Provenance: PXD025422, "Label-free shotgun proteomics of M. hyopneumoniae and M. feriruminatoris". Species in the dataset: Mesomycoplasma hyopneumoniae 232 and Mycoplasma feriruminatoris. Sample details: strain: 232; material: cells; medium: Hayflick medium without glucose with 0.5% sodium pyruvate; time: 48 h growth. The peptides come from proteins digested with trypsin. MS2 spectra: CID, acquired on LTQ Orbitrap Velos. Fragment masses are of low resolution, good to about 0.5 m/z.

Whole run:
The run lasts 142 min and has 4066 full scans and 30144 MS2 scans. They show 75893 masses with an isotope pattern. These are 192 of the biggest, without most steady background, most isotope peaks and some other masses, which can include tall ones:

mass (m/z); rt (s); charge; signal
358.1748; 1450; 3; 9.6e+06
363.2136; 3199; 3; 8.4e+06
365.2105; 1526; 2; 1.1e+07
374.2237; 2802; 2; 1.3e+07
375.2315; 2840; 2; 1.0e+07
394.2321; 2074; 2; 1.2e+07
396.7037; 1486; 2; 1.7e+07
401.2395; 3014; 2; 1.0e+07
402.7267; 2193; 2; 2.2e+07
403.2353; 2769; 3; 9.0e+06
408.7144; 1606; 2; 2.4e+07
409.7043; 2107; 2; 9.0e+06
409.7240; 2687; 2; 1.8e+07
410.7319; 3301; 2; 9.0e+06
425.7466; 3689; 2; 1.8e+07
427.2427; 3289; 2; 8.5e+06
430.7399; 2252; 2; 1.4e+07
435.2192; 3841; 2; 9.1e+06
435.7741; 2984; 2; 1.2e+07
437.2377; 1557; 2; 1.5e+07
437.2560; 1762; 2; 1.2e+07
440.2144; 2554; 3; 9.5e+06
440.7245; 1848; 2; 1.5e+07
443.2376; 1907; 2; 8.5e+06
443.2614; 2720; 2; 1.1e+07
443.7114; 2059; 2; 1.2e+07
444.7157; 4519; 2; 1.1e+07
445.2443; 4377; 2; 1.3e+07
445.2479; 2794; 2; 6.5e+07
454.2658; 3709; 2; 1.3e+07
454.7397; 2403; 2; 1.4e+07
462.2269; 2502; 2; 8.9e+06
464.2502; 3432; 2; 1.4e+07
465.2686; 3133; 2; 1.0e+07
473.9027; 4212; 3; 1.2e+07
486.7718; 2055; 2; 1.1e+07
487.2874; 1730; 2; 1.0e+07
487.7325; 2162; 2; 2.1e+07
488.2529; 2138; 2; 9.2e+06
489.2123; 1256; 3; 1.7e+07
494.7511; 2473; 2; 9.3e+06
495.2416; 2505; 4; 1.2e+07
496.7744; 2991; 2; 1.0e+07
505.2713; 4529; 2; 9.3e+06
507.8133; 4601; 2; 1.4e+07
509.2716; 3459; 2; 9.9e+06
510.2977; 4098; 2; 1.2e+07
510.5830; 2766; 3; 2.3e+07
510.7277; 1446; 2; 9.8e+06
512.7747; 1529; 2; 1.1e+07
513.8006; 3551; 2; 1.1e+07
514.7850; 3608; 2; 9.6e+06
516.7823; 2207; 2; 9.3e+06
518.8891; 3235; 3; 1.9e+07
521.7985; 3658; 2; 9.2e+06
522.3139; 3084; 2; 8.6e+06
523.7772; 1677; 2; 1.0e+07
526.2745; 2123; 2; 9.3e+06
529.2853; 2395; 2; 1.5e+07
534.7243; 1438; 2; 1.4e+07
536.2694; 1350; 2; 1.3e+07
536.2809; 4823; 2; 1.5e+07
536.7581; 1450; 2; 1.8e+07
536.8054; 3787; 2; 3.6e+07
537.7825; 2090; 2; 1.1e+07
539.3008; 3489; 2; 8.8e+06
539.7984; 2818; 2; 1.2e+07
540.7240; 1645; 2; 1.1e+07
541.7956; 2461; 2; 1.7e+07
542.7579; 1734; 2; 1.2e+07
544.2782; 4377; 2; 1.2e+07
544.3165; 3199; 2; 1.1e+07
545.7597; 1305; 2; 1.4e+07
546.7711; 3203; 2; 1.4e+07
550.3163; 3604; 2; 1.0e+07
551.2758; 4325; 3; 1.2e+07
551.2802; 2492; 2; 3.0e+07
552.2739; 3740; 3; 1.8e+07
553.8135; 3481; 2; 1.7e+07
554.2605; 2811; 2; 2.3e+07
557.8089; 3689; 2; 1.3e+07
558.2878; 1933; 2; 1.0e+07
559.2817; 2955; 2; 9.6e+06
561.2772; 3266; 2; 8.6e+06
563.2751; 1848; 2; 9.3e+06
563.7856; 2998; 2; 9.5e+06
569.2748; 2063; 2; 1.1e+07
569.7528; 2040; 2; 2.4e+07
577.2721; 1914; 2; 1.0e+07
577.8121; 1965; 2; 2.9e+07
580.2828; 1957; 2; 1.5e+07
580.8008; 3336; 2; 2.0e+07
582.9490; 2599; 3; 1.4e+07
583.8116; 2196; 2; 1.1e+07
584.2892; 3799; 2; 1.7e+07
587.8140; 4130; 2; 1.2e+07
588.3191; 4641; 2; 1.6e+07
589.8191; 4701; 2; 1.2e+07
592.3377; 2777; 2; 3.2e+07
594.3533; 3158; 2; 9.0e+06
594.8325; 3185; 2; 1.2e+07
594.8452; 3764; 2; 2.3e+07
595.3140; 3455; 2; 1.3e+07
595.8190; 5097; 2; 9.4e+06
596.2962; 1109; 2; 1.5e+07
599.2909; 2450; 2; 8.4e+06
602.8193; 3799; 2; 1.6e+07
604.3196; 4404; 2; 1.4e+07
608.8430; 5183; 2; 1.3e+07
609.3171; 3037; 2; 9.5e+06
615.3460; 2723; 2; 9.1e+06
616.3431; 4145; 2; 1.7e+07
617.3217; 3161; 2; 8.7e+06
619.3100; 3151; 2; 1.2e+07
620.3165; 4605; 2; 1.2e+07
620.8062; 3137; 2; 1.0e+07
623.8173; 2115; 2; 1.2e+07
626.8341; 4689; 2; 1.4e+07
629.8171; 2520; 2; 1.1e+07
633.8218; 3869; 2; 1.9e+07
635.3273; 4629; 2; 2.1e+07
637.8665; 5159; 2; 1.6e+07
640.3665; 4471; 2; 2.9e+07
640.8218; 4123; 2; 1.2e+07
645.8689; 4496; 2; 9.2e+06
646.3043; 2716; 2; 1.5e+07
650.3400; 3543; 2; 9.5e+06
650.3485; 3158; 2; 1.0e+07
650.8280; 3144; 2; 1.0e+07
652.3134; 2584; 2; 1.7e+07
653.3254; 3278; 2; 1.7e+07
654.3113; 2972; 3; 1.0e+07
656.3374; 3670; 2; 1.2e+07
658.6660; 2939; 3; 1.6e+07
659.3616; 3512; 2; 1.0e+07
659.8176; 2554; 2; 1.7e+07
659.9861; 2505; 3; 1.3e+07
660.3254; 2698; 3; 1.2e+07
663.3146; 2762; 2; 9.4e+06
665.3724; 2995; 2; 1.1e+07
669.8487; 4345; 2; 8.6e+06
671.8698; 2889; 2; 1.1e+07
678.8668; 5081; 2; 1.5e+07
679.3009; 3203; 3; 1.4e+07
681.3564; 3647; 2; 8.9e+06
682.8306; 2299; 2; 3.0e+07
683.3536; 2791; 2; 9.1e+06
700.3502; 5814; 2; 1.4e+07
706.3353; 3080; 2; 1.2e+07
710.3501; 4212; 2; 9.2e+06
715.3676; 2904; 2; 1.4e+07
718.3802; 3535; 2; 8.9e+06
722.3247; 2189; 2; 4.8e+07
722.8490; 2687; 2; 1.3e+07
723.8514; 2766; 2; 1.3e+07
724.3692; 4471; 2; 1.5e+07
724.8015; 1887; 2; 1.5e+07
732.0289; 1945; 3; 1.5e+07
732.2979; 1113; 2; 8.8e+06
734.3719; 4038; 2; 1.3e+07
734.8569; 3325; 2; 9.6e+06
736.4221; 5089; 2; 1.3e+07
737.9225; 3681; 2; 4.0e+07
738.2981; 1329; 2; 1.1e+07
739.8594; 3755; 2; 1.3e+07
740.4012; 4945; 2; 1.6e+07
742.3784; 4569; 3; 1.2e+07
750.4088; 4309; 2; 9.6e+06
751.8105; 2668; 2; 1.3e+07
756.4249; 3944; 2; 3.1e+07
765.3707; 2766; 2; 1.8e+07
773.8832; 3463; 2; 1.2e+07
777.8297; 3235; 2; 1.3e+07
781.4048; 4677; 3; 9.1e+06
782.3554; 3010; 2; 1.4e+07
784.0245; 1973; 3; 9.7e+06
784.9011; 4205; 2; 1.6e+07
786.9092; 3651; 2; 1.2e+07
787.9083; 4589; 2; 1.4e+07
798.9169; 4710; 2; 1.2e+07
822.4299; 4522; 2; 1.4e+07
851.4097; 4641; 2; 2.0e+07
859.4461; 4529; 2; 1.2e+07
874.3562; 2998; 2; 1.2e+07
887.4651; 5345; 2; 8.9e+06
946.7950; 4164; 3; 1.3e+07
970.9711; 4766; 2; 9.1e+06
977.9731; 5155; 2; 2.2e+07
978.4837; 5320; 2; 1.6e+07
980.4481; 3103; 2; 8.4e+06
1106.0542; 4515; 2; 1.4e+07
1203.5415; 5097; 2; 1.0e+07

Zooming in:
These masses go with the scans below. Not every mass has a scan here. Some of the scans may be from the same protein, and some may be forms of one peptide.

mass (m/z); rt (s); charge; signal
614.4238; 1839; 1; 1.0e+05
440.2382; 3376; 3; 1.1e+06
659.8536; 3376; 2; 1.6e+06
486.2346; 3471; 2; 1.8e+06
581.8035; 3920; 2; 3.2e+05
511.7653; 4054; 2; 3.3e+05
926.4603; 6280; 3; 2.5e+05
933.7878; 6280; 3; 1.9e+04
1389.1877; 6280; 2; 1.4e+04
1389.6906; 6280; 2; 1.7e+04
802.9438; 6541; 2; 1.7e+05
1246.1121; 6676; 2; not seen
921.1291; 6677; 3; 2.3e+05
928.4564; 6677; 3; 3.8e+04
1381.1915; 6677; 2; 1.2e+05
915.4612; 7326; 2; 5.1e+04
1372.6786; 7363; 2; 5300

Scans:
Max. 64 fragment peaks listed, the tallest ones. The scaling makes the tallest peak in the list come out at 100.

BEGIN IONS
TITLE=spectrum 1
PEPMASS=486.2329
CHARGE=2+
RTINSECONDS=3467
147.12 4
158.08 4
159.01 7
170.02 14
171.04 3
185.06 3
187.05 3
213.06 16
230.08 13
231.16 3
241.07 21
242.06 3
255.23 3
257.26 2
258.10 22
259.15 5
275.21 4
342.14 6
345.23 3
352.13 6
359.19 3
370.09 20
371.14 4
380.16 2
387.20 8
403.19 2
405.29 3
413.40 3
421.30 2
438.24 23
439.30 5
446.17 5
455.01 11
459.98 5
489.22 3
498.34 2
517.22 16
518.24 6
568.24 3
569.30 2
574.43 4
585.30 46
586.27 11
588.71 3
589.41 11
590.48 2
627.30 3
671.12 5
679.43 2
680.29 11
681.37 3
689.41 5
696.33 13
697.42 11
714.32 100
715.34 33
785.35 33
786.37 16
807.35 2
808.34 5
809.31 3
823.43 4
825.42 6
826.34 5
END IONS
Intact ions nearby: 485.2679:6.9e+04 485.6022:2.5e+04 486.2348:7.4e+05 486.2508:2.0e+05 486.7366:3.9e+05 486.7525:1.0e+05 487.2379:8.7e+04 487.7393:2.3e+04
Annotated peaks:
mz,ion
147.12,y1 +K
275.21,y2 +Q
438.24,y3 +Y
585.30,y4 +F
714.32,y5 +E
785.35,y6 +A
258.10,b2 +WA
387.20,b3 +E
825.42,b6 +FYQ
421.30,y3-17
568.24,y4-17
696.33,y5-18
241.07,b2-17
807.35,b6-18
808.34,b6-17
230.08,a2
359.19,a3
439.30,y3 iso1
586.27,y4 iso1
715.34,y5 iso1
786.37,y6 iso1
809.31,b6-17 iso1
Candidate: WAEFYQK (99%)

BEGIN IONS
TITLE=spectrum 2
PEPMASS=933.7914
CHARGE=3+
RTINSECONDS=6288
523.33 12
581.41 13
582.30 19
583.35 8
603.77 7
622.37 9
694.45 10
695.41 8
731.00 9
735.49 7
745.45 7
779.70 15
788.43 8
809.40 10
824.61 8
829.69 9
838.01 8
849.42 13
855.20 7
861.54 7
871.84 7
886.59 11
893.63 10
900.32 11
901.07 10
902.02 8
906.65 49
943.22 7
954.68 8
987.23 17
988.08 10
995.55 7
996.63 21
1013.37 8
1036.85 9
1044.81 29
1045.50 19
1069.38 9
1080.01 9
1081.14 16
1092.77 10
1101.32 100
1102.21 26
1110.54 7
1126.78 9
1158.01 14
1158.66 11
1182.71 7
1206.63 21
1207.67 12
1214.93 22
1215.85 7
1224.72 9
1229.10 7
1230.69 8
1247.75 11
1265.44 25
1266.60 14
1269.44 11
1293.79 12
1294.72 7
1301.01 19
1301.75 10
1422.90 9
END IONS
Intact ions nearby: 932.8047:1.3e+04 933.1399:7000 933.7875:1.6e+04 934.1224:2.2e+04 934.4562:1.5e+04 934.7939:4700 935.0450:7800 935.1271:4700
Annotated peaks:
mz,ion
523.33,y4
622.37,y5 +V
735.49,y6 +I
849.42,y7 +N
996.63,y8 +F
1206.63,y10 +PI
1293.79,y11 +S
1422.90,y12 +E
987.23,y17^2+
1044.81,y18^2+ +D
1101.32,y19^2+ +I
1158.01,y20^2+ +I
1214.93,y21^2+ +N
1265.44,y22^2+ +T
1301.01,y23^2+ +A
581.41,b6-18
582.30,b6-17
694.45,b7-18
788.43,b15-18^2+
893.63,b17-18^2+
886.59,a9
583.35,b6-17 iso1
1207.67,y10 iso1
1294.72,y11 iso1
Candidate: QAATNIIDSDNVIESPIFNIVNM(+15.99)DK with a sodium ion in place of a proton (+21.982 Da) (unlocalised) (90%)

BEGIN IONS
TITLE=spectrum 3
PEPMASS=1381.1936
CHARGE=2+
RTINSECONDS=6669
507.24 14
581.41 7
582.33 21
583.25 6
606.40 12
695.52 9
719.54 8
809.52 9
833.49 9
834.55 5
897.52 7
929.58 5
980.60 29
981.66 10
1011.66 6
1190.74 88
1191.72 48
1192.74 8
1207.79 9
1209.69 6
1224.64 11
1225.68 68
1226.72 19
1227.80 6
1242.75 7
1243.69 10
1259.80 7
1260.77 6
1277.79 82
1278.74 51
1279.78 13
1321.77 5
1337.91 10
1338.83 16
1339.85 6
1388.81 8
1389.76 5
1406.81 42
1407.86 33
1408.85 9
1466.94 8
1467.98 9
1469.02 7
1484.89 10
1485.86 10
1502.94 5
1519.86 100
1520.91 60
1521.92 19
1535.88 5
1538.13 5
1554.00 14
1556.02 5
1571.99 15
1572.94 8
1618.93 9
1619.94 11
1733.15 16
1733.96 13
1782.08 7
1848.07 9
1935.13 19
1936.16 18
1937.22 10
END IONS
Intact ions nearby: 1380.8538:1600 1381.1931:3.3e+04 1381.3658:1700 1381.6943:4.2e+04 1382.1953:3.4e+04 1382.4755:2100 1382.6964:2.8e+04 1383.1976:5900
Annotated peaks:
mz,ion
507.24,y4
606.40,y5 +V
719.54,y6 +I
833.49,y7 +N
980.60,y8 +F
1190.74,y10 +PI
1277.79,y11 +S
1406.81,y12 +E
1519.86,y13 +I
1618.93,y14 +V
1733.15,y15 +N
1848.07,y16 +D
1935.13,y17 +S
1242.75,b12
1484.89,b14 +IE
1571.99,b15 +S
1782.08,b17 +PI
1259.80,y11-18
1388.81,y12-18
1502.94,y13-17
581.41,b6-18
582.33,b6-17
695.52,b7-17
809.52,b8-18
897.52,b9-17
1011.66,b10-18
1224.64,b12-18
1225.68,b12-17
1337.91,b13-18
1338.83,b13-17
1466.94,b14-18
583.25,b6-17 iso1
834.55,y7 iso1
981.66,y8 iso1
1191.72,y10 iso1
1226.72,b12-17 iso1
1278.74,y11 iso1
1339.85,b13-17 iso1
1407.86,y12 iso1
1485.86,b14 iso1
1520.91,y13 iso1
1572.94,b15 iso1
1619.94,y14 iso1
1733.96,y15 iso1
1936.16,y17 iso1
Candidate: QAATNIIDSDNVIESPIFNIVNMDK (99%)

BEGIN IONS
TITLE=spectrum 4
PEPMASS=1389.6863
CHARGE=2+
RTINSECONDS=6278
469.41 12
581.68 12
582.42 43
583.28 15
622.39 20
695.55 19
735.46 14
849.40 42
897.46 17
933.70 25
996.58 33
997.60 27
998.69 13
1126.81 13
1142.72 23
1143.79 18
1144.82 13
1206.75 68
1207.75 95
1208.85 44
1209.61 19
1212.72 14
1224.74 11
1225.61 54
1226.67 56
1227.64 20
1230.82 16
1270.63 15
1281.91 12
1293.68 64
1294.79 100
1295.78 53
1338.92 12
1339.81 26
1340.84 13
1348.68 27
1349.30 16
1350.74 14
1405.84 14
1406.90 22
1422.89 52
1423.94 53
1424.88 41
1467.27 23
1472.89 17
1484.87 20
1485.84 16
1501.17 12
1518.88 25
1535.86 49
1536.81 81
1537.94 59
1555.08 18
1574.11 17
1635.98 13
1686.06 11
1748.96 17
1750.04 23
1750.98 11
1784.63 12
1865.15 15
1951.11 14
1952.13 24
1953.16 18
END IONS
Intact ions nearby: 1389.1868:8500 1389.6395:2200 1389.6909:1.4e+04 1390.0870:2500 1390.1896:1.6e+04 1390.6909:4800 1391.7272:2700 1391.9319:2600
Annotated peaks:
mz,ion
622.39,y5
735.46,y6 +I
849.40,y7 +N
996.58,y8 +F
1206.75,y10 +PI
1293.68,y11 +S
1422.89,y12 +E
1535.86,y13 +I
1748.96,y15 +NV
1951.11,y17 +SD
1484.87,b14
1405.84,y12-17
1518.88,y13-17
469.41,b5-17
582.42,b6-17
695.55,b7-17
897.46,b9-17
1224.74,b12-18
1225.61,b12-17
583.28,b6-17 iso1
1423.94,y12 iso1
1485.84,b14 iso1
Candidate: QAATNIIDSDNVIESPIFNIVNM(+15.99)DK picked at isotope +1 (45%); QAATN(+0.98)IIDSDNVIESPIFNIVNM(+15.99)DK (20%); QAATNIIDSDN(+0.98)VIESPIFNIVNM(+15.99)DK (15%); Q(+0.98)AATNIIDSDNVIESPIFNIVNM(+15.99)DK (10%)

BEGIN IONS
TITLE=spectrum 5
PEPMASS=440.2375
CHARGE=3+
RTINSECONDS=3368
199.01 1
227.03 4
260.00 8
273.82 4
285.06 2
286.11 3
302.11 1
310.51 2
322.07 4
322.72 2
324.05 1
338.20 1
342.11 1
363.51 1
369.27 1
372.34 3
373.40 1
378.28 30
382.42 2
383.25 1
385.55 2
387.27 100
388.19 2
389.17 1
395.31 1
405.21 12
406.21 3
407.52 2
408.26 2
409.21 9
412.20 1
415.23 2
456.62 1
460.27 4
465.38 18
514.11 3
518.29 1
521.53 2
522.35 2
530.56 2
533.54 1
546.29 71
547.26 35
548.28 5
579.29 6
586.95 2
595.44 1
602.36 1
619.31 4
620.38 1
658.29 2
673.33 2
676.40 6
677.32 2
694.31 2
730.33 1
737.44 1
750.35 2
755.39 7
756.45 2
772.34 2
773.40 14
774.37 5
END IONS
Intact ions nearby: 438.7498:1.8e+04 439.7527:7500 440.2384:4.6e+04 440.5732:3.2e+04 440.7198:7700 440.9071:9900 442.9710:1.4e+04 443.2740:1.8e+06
Annotated peaks:
mz,ion
460.27,y4
676.40,y6 +ES
773.40,y7 +P
387.27,y7^2+
286.11,b2 +RE
546.29,b4 +FL
273.82,b4^2+
465.38,b8^2+
415.23,b3-18
405.21,a3
677.32,y6 iso1
774.37,y7 iso1
Candidate: REFLPESAELK (99%)

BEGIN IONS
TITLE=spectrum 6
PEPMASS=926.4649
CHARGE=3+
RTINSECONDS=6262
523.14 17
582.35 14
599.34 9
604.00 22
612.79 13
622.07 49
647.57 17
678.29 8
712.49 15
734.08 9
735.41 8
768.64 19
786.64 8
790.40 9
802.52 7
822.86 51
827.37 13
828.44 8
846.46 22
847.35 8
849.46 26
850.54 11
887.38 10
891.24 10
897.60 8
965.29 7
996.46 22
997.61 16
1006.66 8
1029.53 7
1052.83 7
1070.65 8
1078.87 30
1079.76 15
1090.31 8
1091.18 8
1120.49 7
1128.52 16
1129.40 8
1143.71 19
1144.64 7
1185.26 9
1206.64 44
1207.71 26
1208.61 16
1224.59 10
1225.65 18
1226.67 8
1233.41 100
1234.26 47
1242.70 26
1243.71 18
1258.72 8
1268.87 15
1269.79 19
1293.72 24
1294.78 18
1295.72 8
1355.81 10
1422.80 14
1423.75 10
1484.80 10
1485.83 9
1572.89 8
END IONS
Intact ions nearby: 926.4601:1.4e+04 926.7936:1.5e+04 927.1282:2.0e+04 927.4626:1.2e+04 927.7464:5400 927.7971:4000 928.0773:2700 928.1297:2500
Against scan 3, the neutral mass is about 16.00 Da heavier. Shared peaks include scan 3's b12 and b14. Moved by the same mass: scan 3's y4 to 523.14, y6 to 735.41, y7 to 849.46, y8 to 996.46, y10 to 1206.64.
Annotated peaks:
mz,ion
523.14,y4
735.41,y6 +IV
849.46,y7 +N
996.46,y8 +F
1206.64,y10 +PI
604.00,y10^2+
1293.72,y11 +S
647.57,y11^2+
1422.80,y12 +E
768.64,y13^2+ +I
1090.31,y19^2+
599.34,b6
712.49,b7 +I
827.37,b8 +D
1029.53,b10 +SD
1143.71,b11 +N
1242.70,b12 +V
622.07,b12^2+
1355.81,b13 +I
678.29,b13^2+
1484.80,b14 +E
786.64,b15^2+ +S
965.29,b18^2+ +PIF
1078.87,b20^2+ +NI
1128.52,b21^2+ +V
1185.26,b22^2+ +N
1258.72,b23^2+ +M(+15.99)
582.35,b6-17
1224.59,b12-18
734.08,b14-18^2+
828.44,b8 iso1
850.54,y7 iso1
997.61,y8 iso1
1144.64,b11 iso1
1207.71,y10 iso1
1243.71,b12 iso1
1294.78,y11 iso1
1423.75,y12 iso1
1485.83,b14 iso1
Candidate: QAATNIIDSDNVIESPIFNIVNM(+15.99)DK (99%)

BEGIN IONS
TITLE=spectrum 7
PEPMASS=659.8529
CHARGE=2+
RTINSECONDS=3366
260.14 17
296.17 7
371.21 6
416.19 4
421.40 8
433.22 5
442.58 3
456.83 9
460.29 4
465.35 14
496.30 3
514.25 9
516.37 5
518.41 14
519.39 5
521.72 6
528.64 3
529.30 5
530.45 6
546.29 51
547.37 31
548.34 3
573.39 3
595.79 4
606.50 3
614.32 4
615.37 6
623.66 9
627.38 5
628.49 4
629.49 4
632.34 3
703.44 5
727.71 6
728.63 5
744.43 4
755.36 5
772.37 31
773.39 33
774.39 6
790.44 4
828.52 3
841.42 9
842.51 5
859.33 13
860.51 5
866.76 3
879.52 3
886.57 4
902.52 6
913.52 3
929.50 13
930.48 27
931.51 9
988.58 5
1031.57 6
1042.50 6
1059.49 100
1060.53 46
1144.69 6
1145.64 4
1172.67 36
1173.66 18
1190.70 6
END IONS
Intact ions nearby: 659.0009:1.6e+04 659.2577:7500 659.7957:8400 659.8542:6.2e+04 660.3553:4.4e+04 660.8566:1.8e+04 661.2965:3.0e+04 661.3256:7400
The same neutral mass as scan 5, in a different charge state and at about the same time. Recurring here: scan 5's b4, y4 and y7.
Annotated peaks:
mz,ion
260.14,y2 +LK
460.29,y4 +AE
773.39,y7 +PES
886.57,y8 +L
433.22,b3 +REF
546.29,b4 +L
772.37,b6 +PE
859.33,b7 +S
930.48,b8 +A
1059.49,b9 +E
1172.67,b10 +L
371.21,y3-18
416.19,b3-17
841.42,b7-18
913.52,b8-17
456.83,b8-18^2+
1042.50,b9-17
518.41,a4
615.37,a5
744.43,a6
774.39,y7 iso1
860.51,b7 iso1
931.51,b8 iso1
1060.53,b9 iso1
1173.66,b10 iso1
Candidate: REFLPESAELK (99%)

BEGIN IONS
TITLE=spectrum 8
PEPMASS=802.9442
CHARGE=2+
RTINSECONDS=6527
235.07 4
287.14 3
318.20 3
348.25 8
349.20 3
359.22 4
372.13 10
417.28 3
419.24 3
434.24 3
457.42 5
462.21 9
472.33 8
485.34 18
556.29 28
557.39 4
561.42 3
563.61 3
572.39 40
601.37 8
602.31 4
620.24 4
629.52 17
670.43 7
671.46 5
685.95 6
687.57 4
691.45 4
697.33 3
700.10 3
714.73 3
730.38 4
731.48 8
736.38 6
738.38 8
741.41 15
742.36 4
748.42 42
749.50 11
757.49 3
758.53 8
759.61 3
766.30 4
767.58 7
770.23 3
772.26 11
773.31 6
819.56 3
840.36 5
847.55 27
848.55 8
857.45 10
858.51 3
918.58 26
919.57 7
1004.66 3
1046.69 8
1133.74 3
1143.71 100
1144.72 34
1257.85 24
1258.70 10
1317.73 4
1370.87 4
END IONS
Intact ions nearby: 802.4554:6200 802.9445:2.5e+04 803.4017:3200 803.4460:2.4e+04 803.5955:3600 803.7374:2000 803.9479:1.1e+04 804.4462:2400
Annotated peaks:
mz,ion
359.22,y3 +ALR
472.33,y4 +L
601.37,y5 +E
748.42,y6 +F
847.55,y7 +V
918.58,y8 +A
1046.69,y9 +Q
1143.71,y10 +P
572.39,y10^2+
1257.85,y11 +N
629.52,y11^2+
1370.87,y12 +L
685.95,y12^2+
767.58,y13^2+ +Y
235.07,b2 +AY
348.25,b3 +L
462.21,b4 +N
857.45,b8
1004.66,b9 +F
1133.74,b10 +E
1317.73,b12 +LA
731.48,y6-17
670.43,b6-17
741.41,b7-17
434.24,a4
602.31,y5 iso1
742.36,b7-17 iso1
749.50,y6 iso1
848.55,y7 iso1
858.51,b8 iso1
919.57,y8 iso1
1144.72,y10 iso1
1258.70,y11 iso1
Candidate: AYLNPQAVFELALR (99%)

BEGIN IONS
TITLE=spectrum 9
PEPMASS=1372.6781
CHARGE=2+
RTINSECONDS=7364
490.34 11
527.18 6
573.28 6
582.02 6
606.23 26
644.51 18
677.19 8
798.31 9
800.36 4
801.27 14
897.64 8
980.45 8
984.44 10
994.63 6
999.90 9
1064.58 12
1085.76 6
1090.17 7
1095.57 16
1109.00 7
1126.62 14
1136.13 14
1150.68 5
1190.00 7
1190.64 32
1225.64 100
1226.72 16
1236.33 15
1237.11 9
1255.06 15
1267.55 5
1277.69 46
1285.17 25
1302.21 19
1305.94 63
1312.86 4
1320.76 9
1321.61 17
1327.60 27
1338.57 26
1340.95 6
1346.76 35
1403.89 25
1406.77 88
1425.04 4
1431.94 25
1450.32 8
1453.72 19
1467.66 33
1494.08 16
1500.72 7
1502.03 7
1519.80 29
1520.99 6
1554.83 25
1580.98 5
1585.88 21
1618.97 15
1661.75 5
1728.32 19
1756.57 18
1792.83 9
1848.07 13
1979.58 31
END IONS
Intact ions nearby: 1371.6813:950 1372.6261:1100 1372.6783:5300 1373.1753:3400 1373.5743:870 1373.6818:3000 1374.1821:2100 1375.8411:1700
Compared with scan 3, this peptide measures about 17.03 Da lighter. Shared peaks include scan 3's y5, y8, y10, y11, y12, y13, y14 and y16. Moved by the same mass: that scan's b12 to 1225.64, b14 to 1467.66, b15 to 1554.83.
Annotated peaks:
mz,ion
606.23,y5
980.45,y8 +FNI
1190.64,y10 +PI
1277.69,y11 +S
1406.77,y12 +E
1519.80,y13 +I
1618.97,y14 +V
1848.07,y16 +DN
897.64,b9
1126.62,b11 +DN
1225.64,b12 +V
1338.57,b13 +I
1467.66,b14 +E
1554.83,b15 +S
490.34,y4-17
677.19,b7-18
994.63,b10-18
1320.76,b13-18
1321.61,b13-17
984.44,a10
1226.72,b12 iso1
1520.99,y13 iso1
Candidate: (-17.03)-QAATNIIDSDNVIESPIFNIVNMDK (90%)

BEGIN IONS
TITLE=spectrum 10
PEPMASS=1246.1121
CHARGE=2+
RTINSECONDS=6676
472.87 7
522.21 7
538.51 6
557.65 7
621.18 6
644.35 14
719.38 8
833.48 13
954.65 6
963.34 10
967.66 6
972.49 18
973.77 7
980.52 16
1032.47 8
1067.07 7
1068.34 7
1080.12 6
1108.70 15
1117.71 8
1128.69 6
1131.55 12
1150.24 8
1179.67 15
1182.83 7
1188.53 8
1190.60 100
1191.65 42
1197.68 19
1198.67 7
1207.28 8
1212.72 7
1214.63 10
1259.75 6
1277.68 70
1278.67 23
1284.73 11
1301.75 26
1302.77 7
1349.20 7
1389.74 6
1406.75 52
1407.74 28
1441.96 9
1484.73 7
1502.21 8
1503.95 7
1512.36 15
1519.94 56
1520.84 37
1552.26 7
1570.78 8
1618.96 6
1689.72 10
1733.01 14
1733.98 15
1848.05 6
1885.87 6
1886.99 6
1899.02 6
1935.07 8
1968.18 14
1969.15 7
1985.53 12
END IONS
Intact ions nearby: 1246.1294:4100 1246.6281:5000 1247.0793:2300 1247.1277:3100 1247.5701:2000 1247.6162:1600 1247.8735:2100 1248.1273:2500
Compared with scan 3, this peptide measures about 270.16 Da lighter. Recurring here: that scan's y10, y11, y12, y13, y14, y15, y16 and y17. Moved by the same mass: that scan's b12 to 972.49 (b9 here), b14 to 1214.63 (b11 here), b15 to 1301.75 (b12 here).
Annotated peaks:
mz,ion
719.38,y6
833.48,y7 +N
980.52,y8 +F
1190.60,y10 +PI
1277.68,y11 +S
1406.75,y12 +E
1519.94,y13 +I
1618.96,y14 +V
1733.01,y15 +N
1848.05,y16 +D
1935.07,y17 +S
644.35,b6
972.49,b9 +DNV
1214.63,b11 +IE
1301.75,b12 +S
1885.87,b17
1259.75,y11-18
1389.74,y12-17
1197.68,b11-17
1284.73,b12-17
1968.18,b18-17
1191.65,y10 iso1
1198.67,b11-17 iso1
1278.67,y11 iso1
1302.77,b12 iso1
1407.74,y12 iso1
1520.84,y13 iso1
1733.98,y15 iso1
1886.99,b17 iso1
1969.15,b18-17 iso1
Candidate: TNIIDSDNVIESPIFNIVNMDK (90%)

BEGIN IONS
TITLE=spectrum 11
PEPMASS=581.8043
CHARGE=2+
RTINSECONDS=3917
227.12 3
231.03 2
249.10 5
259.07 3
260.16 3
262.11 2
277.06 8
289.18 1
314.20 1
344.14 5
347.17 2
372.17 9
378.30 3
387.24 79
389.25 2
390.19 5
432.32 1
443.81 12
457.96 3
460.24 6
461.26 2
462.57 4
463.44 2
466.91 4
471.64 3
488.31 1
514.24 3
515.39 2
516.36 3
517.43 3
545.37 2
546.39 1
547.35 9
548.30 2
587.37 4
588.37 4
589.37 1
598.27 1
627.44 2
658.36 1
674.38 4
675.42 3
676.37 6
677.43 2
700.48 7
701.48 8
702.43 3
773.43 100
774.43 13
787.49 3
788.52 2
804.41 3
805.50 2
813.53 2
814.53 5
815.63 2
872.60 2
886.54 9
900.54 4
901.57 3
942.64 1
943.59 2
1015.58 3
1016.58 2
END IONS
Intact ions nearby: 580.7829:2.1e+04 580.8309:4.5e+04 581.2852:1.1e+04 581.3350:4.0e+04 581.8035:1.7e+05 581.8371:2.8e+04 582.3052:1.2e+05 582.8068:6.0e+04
Relative to scan 5, this peptide measures about 156.10 Da lighter. Shared peaks include scan 5's y4, y6, y7 and y7^2+. Shifted by that mass: scan 5's b4 to 390.19 (b3 here).
Annotated peaks:
mz,ion
389.25,y3 +ELK
460.24,y4 +A
547.35,y5 +S
676.37,y6 +E
773.43,y7 +P
387.24,y7^2+
886.54,y8 +L
443.81,y8^2+
277.06,b2 +EF
390.19,b3 +L
774.43,b7
1015.58,y9-18
259.07,b2-18
372.17,b3-18
249.10,a2
461.26,y4 iso1
548.30,y5 iso1
677.43,y6 iso1
Candidate: EFLPESAELK (99%)

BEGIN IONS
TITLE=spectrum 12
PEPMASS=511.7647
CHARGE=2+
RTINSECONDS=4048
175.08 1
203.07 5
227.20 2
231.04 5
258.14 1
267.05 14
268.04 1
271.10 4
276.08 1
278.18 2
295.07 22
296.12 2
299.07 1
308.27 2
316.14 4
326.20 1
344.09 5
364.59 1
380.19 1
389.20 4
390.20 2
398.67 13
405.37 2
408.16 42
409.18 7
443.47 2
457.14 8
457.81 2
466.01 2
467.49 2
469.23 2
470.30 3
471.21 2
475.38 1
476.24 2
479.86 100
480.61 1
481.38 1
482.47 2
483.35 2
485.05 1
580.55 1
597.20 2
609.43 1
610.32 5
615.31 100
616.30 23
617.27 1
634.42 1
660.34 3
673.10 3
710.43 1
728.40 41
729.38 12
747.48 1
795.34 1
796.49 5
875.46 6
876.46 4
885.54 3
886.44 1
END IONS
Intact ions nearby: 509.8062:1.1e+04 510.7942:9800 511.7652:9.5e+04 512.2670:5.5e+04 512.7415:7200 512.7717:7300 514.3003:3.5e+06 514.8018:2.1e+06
Annotated peaks:
mz,ion
389.20,y3 +LEK
615.31,y5 +PE
728.40,y6 +L
875.46,y7 +F
295.07,b2 +M(+15.99)F
408.16,b3 +L
267.05,a2
409.18,b3 iso1
Candidate: M(+15.99)FLPELEK (99%)

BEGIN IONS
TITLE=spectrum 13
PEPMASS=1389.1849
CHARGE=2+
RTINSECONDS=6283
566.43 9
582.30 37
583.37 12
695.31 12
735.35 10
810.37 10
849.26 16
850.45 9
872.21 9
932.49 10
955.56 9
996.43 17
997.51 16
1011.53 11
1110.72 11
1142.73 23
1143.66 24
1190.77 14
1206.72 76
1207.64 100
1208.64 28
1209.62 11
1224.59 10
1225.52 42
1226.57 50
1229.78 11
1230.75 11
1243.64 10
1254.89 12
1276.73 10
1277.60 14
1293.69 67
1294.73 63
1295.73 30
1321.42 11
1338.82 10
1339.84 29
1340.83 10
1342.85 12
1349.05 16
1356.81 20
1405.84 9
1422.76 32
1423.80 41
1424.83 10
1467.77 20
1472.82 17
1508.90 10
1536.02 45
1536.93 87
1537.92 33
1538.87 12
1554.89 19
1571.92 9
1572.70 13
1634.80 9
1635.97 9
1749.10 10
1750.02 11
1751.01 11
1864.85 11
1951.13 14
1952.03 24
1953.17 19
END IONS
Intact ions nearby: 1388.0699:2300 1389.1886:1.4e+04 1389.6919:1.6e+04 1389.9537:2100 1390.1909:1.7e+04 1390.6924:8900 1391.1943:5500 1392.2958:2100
Same neutral mass as scan 6, at another charge and at about the same time. Shared peaks include scan 6's b11, y6, y8, y10, y11 and y12.
Annotated peaks:
mz,ion
735.35,y6
996.43,y8 +FN
1206.72,y10 +PI
1293.69,y11 +S
1422.76,y12 +E
1536.02,y13 +I
1634.80,y14 +V
1749.10,y15 +N
932.49,y16^2+ +D
1951.13,y17 +S
1143.66,b11
1571.92,b15
1276.73,y11-17
582.30,b6-17
1011.53,b10-18
1224.59,b12-18
1338.82,b13-17
1467.77,b14-17
1554.89,b15-17
583.37,b6-17 iso1
1294.73,y11 iso1
1635.97,y14 iso1
1750.02,y15 iso1
Candidate: QAATNIIDSDNVIESPIFNIVNM(+15.99)DK (90%)

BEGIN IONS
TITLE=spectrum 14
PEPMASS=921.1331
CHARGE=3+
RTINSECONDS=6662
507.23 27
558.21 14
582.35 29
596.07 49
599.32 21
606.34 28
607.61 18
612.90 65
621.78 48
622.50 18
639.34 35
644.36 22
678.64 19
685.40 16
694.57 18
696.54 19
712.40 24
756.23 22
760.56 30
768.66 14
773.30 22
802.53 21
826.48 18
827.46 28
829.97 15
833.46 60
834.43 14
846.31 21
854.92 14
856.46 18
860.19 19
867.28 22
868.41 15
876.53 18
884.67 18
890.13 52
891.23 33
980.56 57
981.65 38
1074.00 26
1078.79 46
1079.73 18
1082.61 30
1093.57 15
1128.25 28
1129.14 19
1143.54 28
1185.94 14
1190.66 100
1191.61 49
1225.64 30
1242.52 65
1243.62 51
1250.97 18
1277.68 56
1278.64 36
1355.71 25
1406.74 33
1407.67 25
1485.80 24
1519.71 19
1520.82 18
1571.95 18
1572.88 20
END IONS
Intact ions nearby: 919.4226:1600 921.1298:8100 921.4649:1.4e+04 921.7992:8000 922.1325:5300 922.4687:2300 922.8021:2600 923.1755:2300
The same neutral mass as scan 3, in a different charge state and at about the same time. Shared peaks include that scan's y4, y5, y7, y8, y10, y11, y12 and y13.
Annotated peaks:
mz,ion
507.23,y4
606.34,y5 +V
833.46,y7 +NI
980.56,y8 +F
1093.57,y9 +I
1190.66,y10 +P
596.07,y10^2+
1277.68,y11 +S
639.34,y11^2+
1406.74,y12 +E
1519.71,y13 +I
760.56,y13^2+
867.28,y15^2+ +NV
599.32,b6
712.40,b7 +I
827.46,b8 +D
1143.54,b11 +SDN
1242.52,b12 +V
621.78,b12^2+
1355.71,b13 +I
678.64,b13^2+
1078.79,b20^2+
1128.25,b21^2+ +V
1250.97,b23^2+ +NM
582.35,b6-17
612.90,b12-18^2+
834.43,y7 iso1
981.65,y8 iso1
1191.61,y10 iso1
1243.62,b12 iso1
1278.64,y11 iso1
1407.67,y12 iso1
1520.82,y13 iso1
Candidate: QAATNIIDSDNVIESPIFNIVNMDK (99%)

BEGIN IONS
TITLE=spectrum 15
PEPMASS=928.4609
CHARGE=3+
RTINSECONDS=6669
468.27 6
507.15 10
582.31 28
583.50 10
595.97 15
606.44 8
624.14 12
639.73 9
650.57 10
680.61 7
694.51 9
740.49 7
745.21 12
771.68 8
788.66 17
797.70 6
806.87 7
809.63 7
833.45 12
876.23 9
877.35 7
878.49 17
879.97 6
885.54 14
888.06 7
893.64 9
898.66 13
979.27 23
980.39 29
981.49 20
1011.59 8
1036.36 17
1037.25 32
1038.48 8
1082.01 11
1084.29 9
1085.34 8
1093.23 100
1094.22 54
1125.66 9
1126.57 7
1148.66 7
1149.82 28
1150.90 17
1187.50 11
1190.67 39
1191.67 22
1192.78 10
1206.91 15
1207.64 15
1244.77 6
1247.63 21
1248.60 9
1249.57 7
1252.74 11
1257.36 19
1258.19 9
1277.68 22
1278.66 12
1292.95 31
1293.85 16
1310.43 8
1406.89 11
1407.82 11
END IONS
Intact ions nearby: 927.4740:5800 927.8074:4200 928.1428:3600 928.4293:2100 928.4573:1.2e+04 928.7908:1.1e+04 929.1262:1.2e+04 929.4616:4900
Relative to scan 2, the neutral mass is about 15.99 Da lighter. Shifted by that mass: that scan's y4 to 507.15, y5 to 606.44, y7 to 833.45, y8 to 980.39, y10 to 1190.67.
Annotated peaks:
mz,ion
507.15,y4
606.44,y5 +V
833.45,y7 +NI
980.39,y8 +F
1190.67,y10 +PI
595.97,y10^2+
1277.68,y11 +S
979.27,y17^2+
1036.36,y18^2+ +D
1093.23,y19^2+ +I
1149.82,y20^2+ +I
1206.91,y21^2+ +N
1257.36,y22^2+ +T
1292.95,y23^2+ +A
468.27,b5-18
582.31,b6-17
893.64,b17-18^2+
1252.74,b23-18^2+
583.50,b6-17 iso1
981.49,y8 iso1
1191.67,y10 iso1
1278.66,y11 iso1
Candidate: QAATNIIDSDNVIESPIFNIVNMDK with a sodium ion in place of a proton (+21.982 Da); the site is not settled (90%)

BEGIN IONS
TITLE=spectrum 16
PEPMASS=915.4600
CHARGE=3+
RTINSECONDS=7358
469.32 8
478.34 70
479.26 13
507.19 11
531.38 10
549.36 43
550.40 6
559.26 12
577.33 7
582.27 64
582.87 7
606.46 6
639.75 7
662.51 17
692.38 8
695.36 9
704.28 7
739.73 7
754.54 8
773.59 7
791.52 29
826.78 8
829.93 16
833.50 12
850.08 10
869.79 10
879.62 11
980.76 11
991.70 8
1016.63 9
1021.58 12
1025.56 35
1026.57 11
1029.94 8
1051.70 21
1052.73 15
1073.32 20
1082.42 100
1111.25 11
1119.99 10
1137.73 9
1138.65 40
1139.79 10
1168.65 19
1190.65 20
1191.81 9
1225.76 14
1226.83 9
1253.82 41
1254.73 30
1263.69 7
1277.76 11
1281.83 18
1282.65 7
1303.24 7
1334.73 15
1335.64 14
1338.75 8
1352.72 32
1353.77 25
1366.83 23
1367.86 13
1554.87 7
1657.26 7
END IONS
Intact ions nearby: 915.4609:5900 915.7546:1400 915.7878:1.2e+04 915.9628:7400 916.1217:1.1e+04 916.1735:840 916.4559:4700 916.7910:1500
Same neutral mass as scan 9, in a different charge state and at about the same time. Shared peaks include scan 9's b12, b13, b15, y5, y8, y10 and y11.
Annotated peaks:
mz,ion
507.19,y4
606.46,y5 +V
833.50,y7 +NI
980.76,y8 +F
1190.65,y10 +PI
1277.76,y11 +S
704.28,y12^2+ +E
1025.56,y18^2+
1082.42,y19^2+ +I
1138.65,y20^2+ +I
1281.83,y23^2+ +ATN
469.32,b5
582.27,b6 +I
695.36,b7 +I
1225.76,b12
1338.75,b13 +I
1554.87,b15 +ES
826.78,b16^2+ +P
1119.99,b21^2+
1016.63,y18-18^2+
1191.81,y10 iso1
1226.83,b12 iso1
Candidate: (-17.03)-QAATNIIDSDNVIESPIFNIVNMDK (90%)

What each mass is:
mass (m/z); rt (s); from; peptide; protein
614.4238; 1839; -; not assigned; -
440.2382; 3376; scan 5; REFLPESAELK; tig
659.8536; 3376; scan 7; REFLPESAELK; tig
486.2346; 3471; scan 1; WAEFYQK; tig
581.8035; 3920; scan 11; EFLPESAELK; tig
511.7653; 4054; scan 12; M(+15.99)FLPELEK; tig
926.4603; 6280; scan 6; QAATNIIDSDNVIESPIFNIVNM(+15.99)DK; tig
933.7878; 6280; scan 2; QAATNIIDSDNVIESPIFNIVNM(+15.99)DK and a sodium ion in place of a proton (+21.982 Da), position not fixed by the fragments; tig
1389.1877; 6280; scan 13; QAATNIIDSDNVIESPIFNIVNM(+15.99)DK; tig
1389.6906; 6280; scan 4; QAATNIIDSDNVIESPIFNIVNM(+15.99)DK picked at isotope +1 (uncertain); tig
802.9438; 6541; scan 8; AYLNPQAVFELALR; tig
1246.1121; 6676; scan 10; TNIIDSDNVIESPIFNIVNMDK; tig
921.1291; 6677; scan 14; QAATNIIDSDNVIESPIFNIVNMDK; tig
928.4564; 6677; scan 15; QAATNIIDSDNVIESPIFNIVNMDK with a sodium ion in place of a proton (+21.982 Da); the site is not settled; tig
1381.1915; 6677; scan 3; QAATNIIDSDNVIESPIFNIVNMDK; tig
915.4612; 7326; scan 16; (-17.03)-QAATNIIDSDNVIESPIFNIVNMDK; tig
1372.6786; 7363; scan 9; (-17.03)-QAATNIIDSDNVIESPIFNIVNMDK; tig

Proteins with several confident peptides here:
- Scans 1, 2, 3, 4, 5, 6, 7, 8, 9, 10, 11, 12, 13, 14, 15 and 16: 7 peptides of Trigger factor (tig, Q601G9, Mesomycoplasma hyopneumoniae). These scans cover residues 4-14, 24-30 and 56-102 of its 465 residues.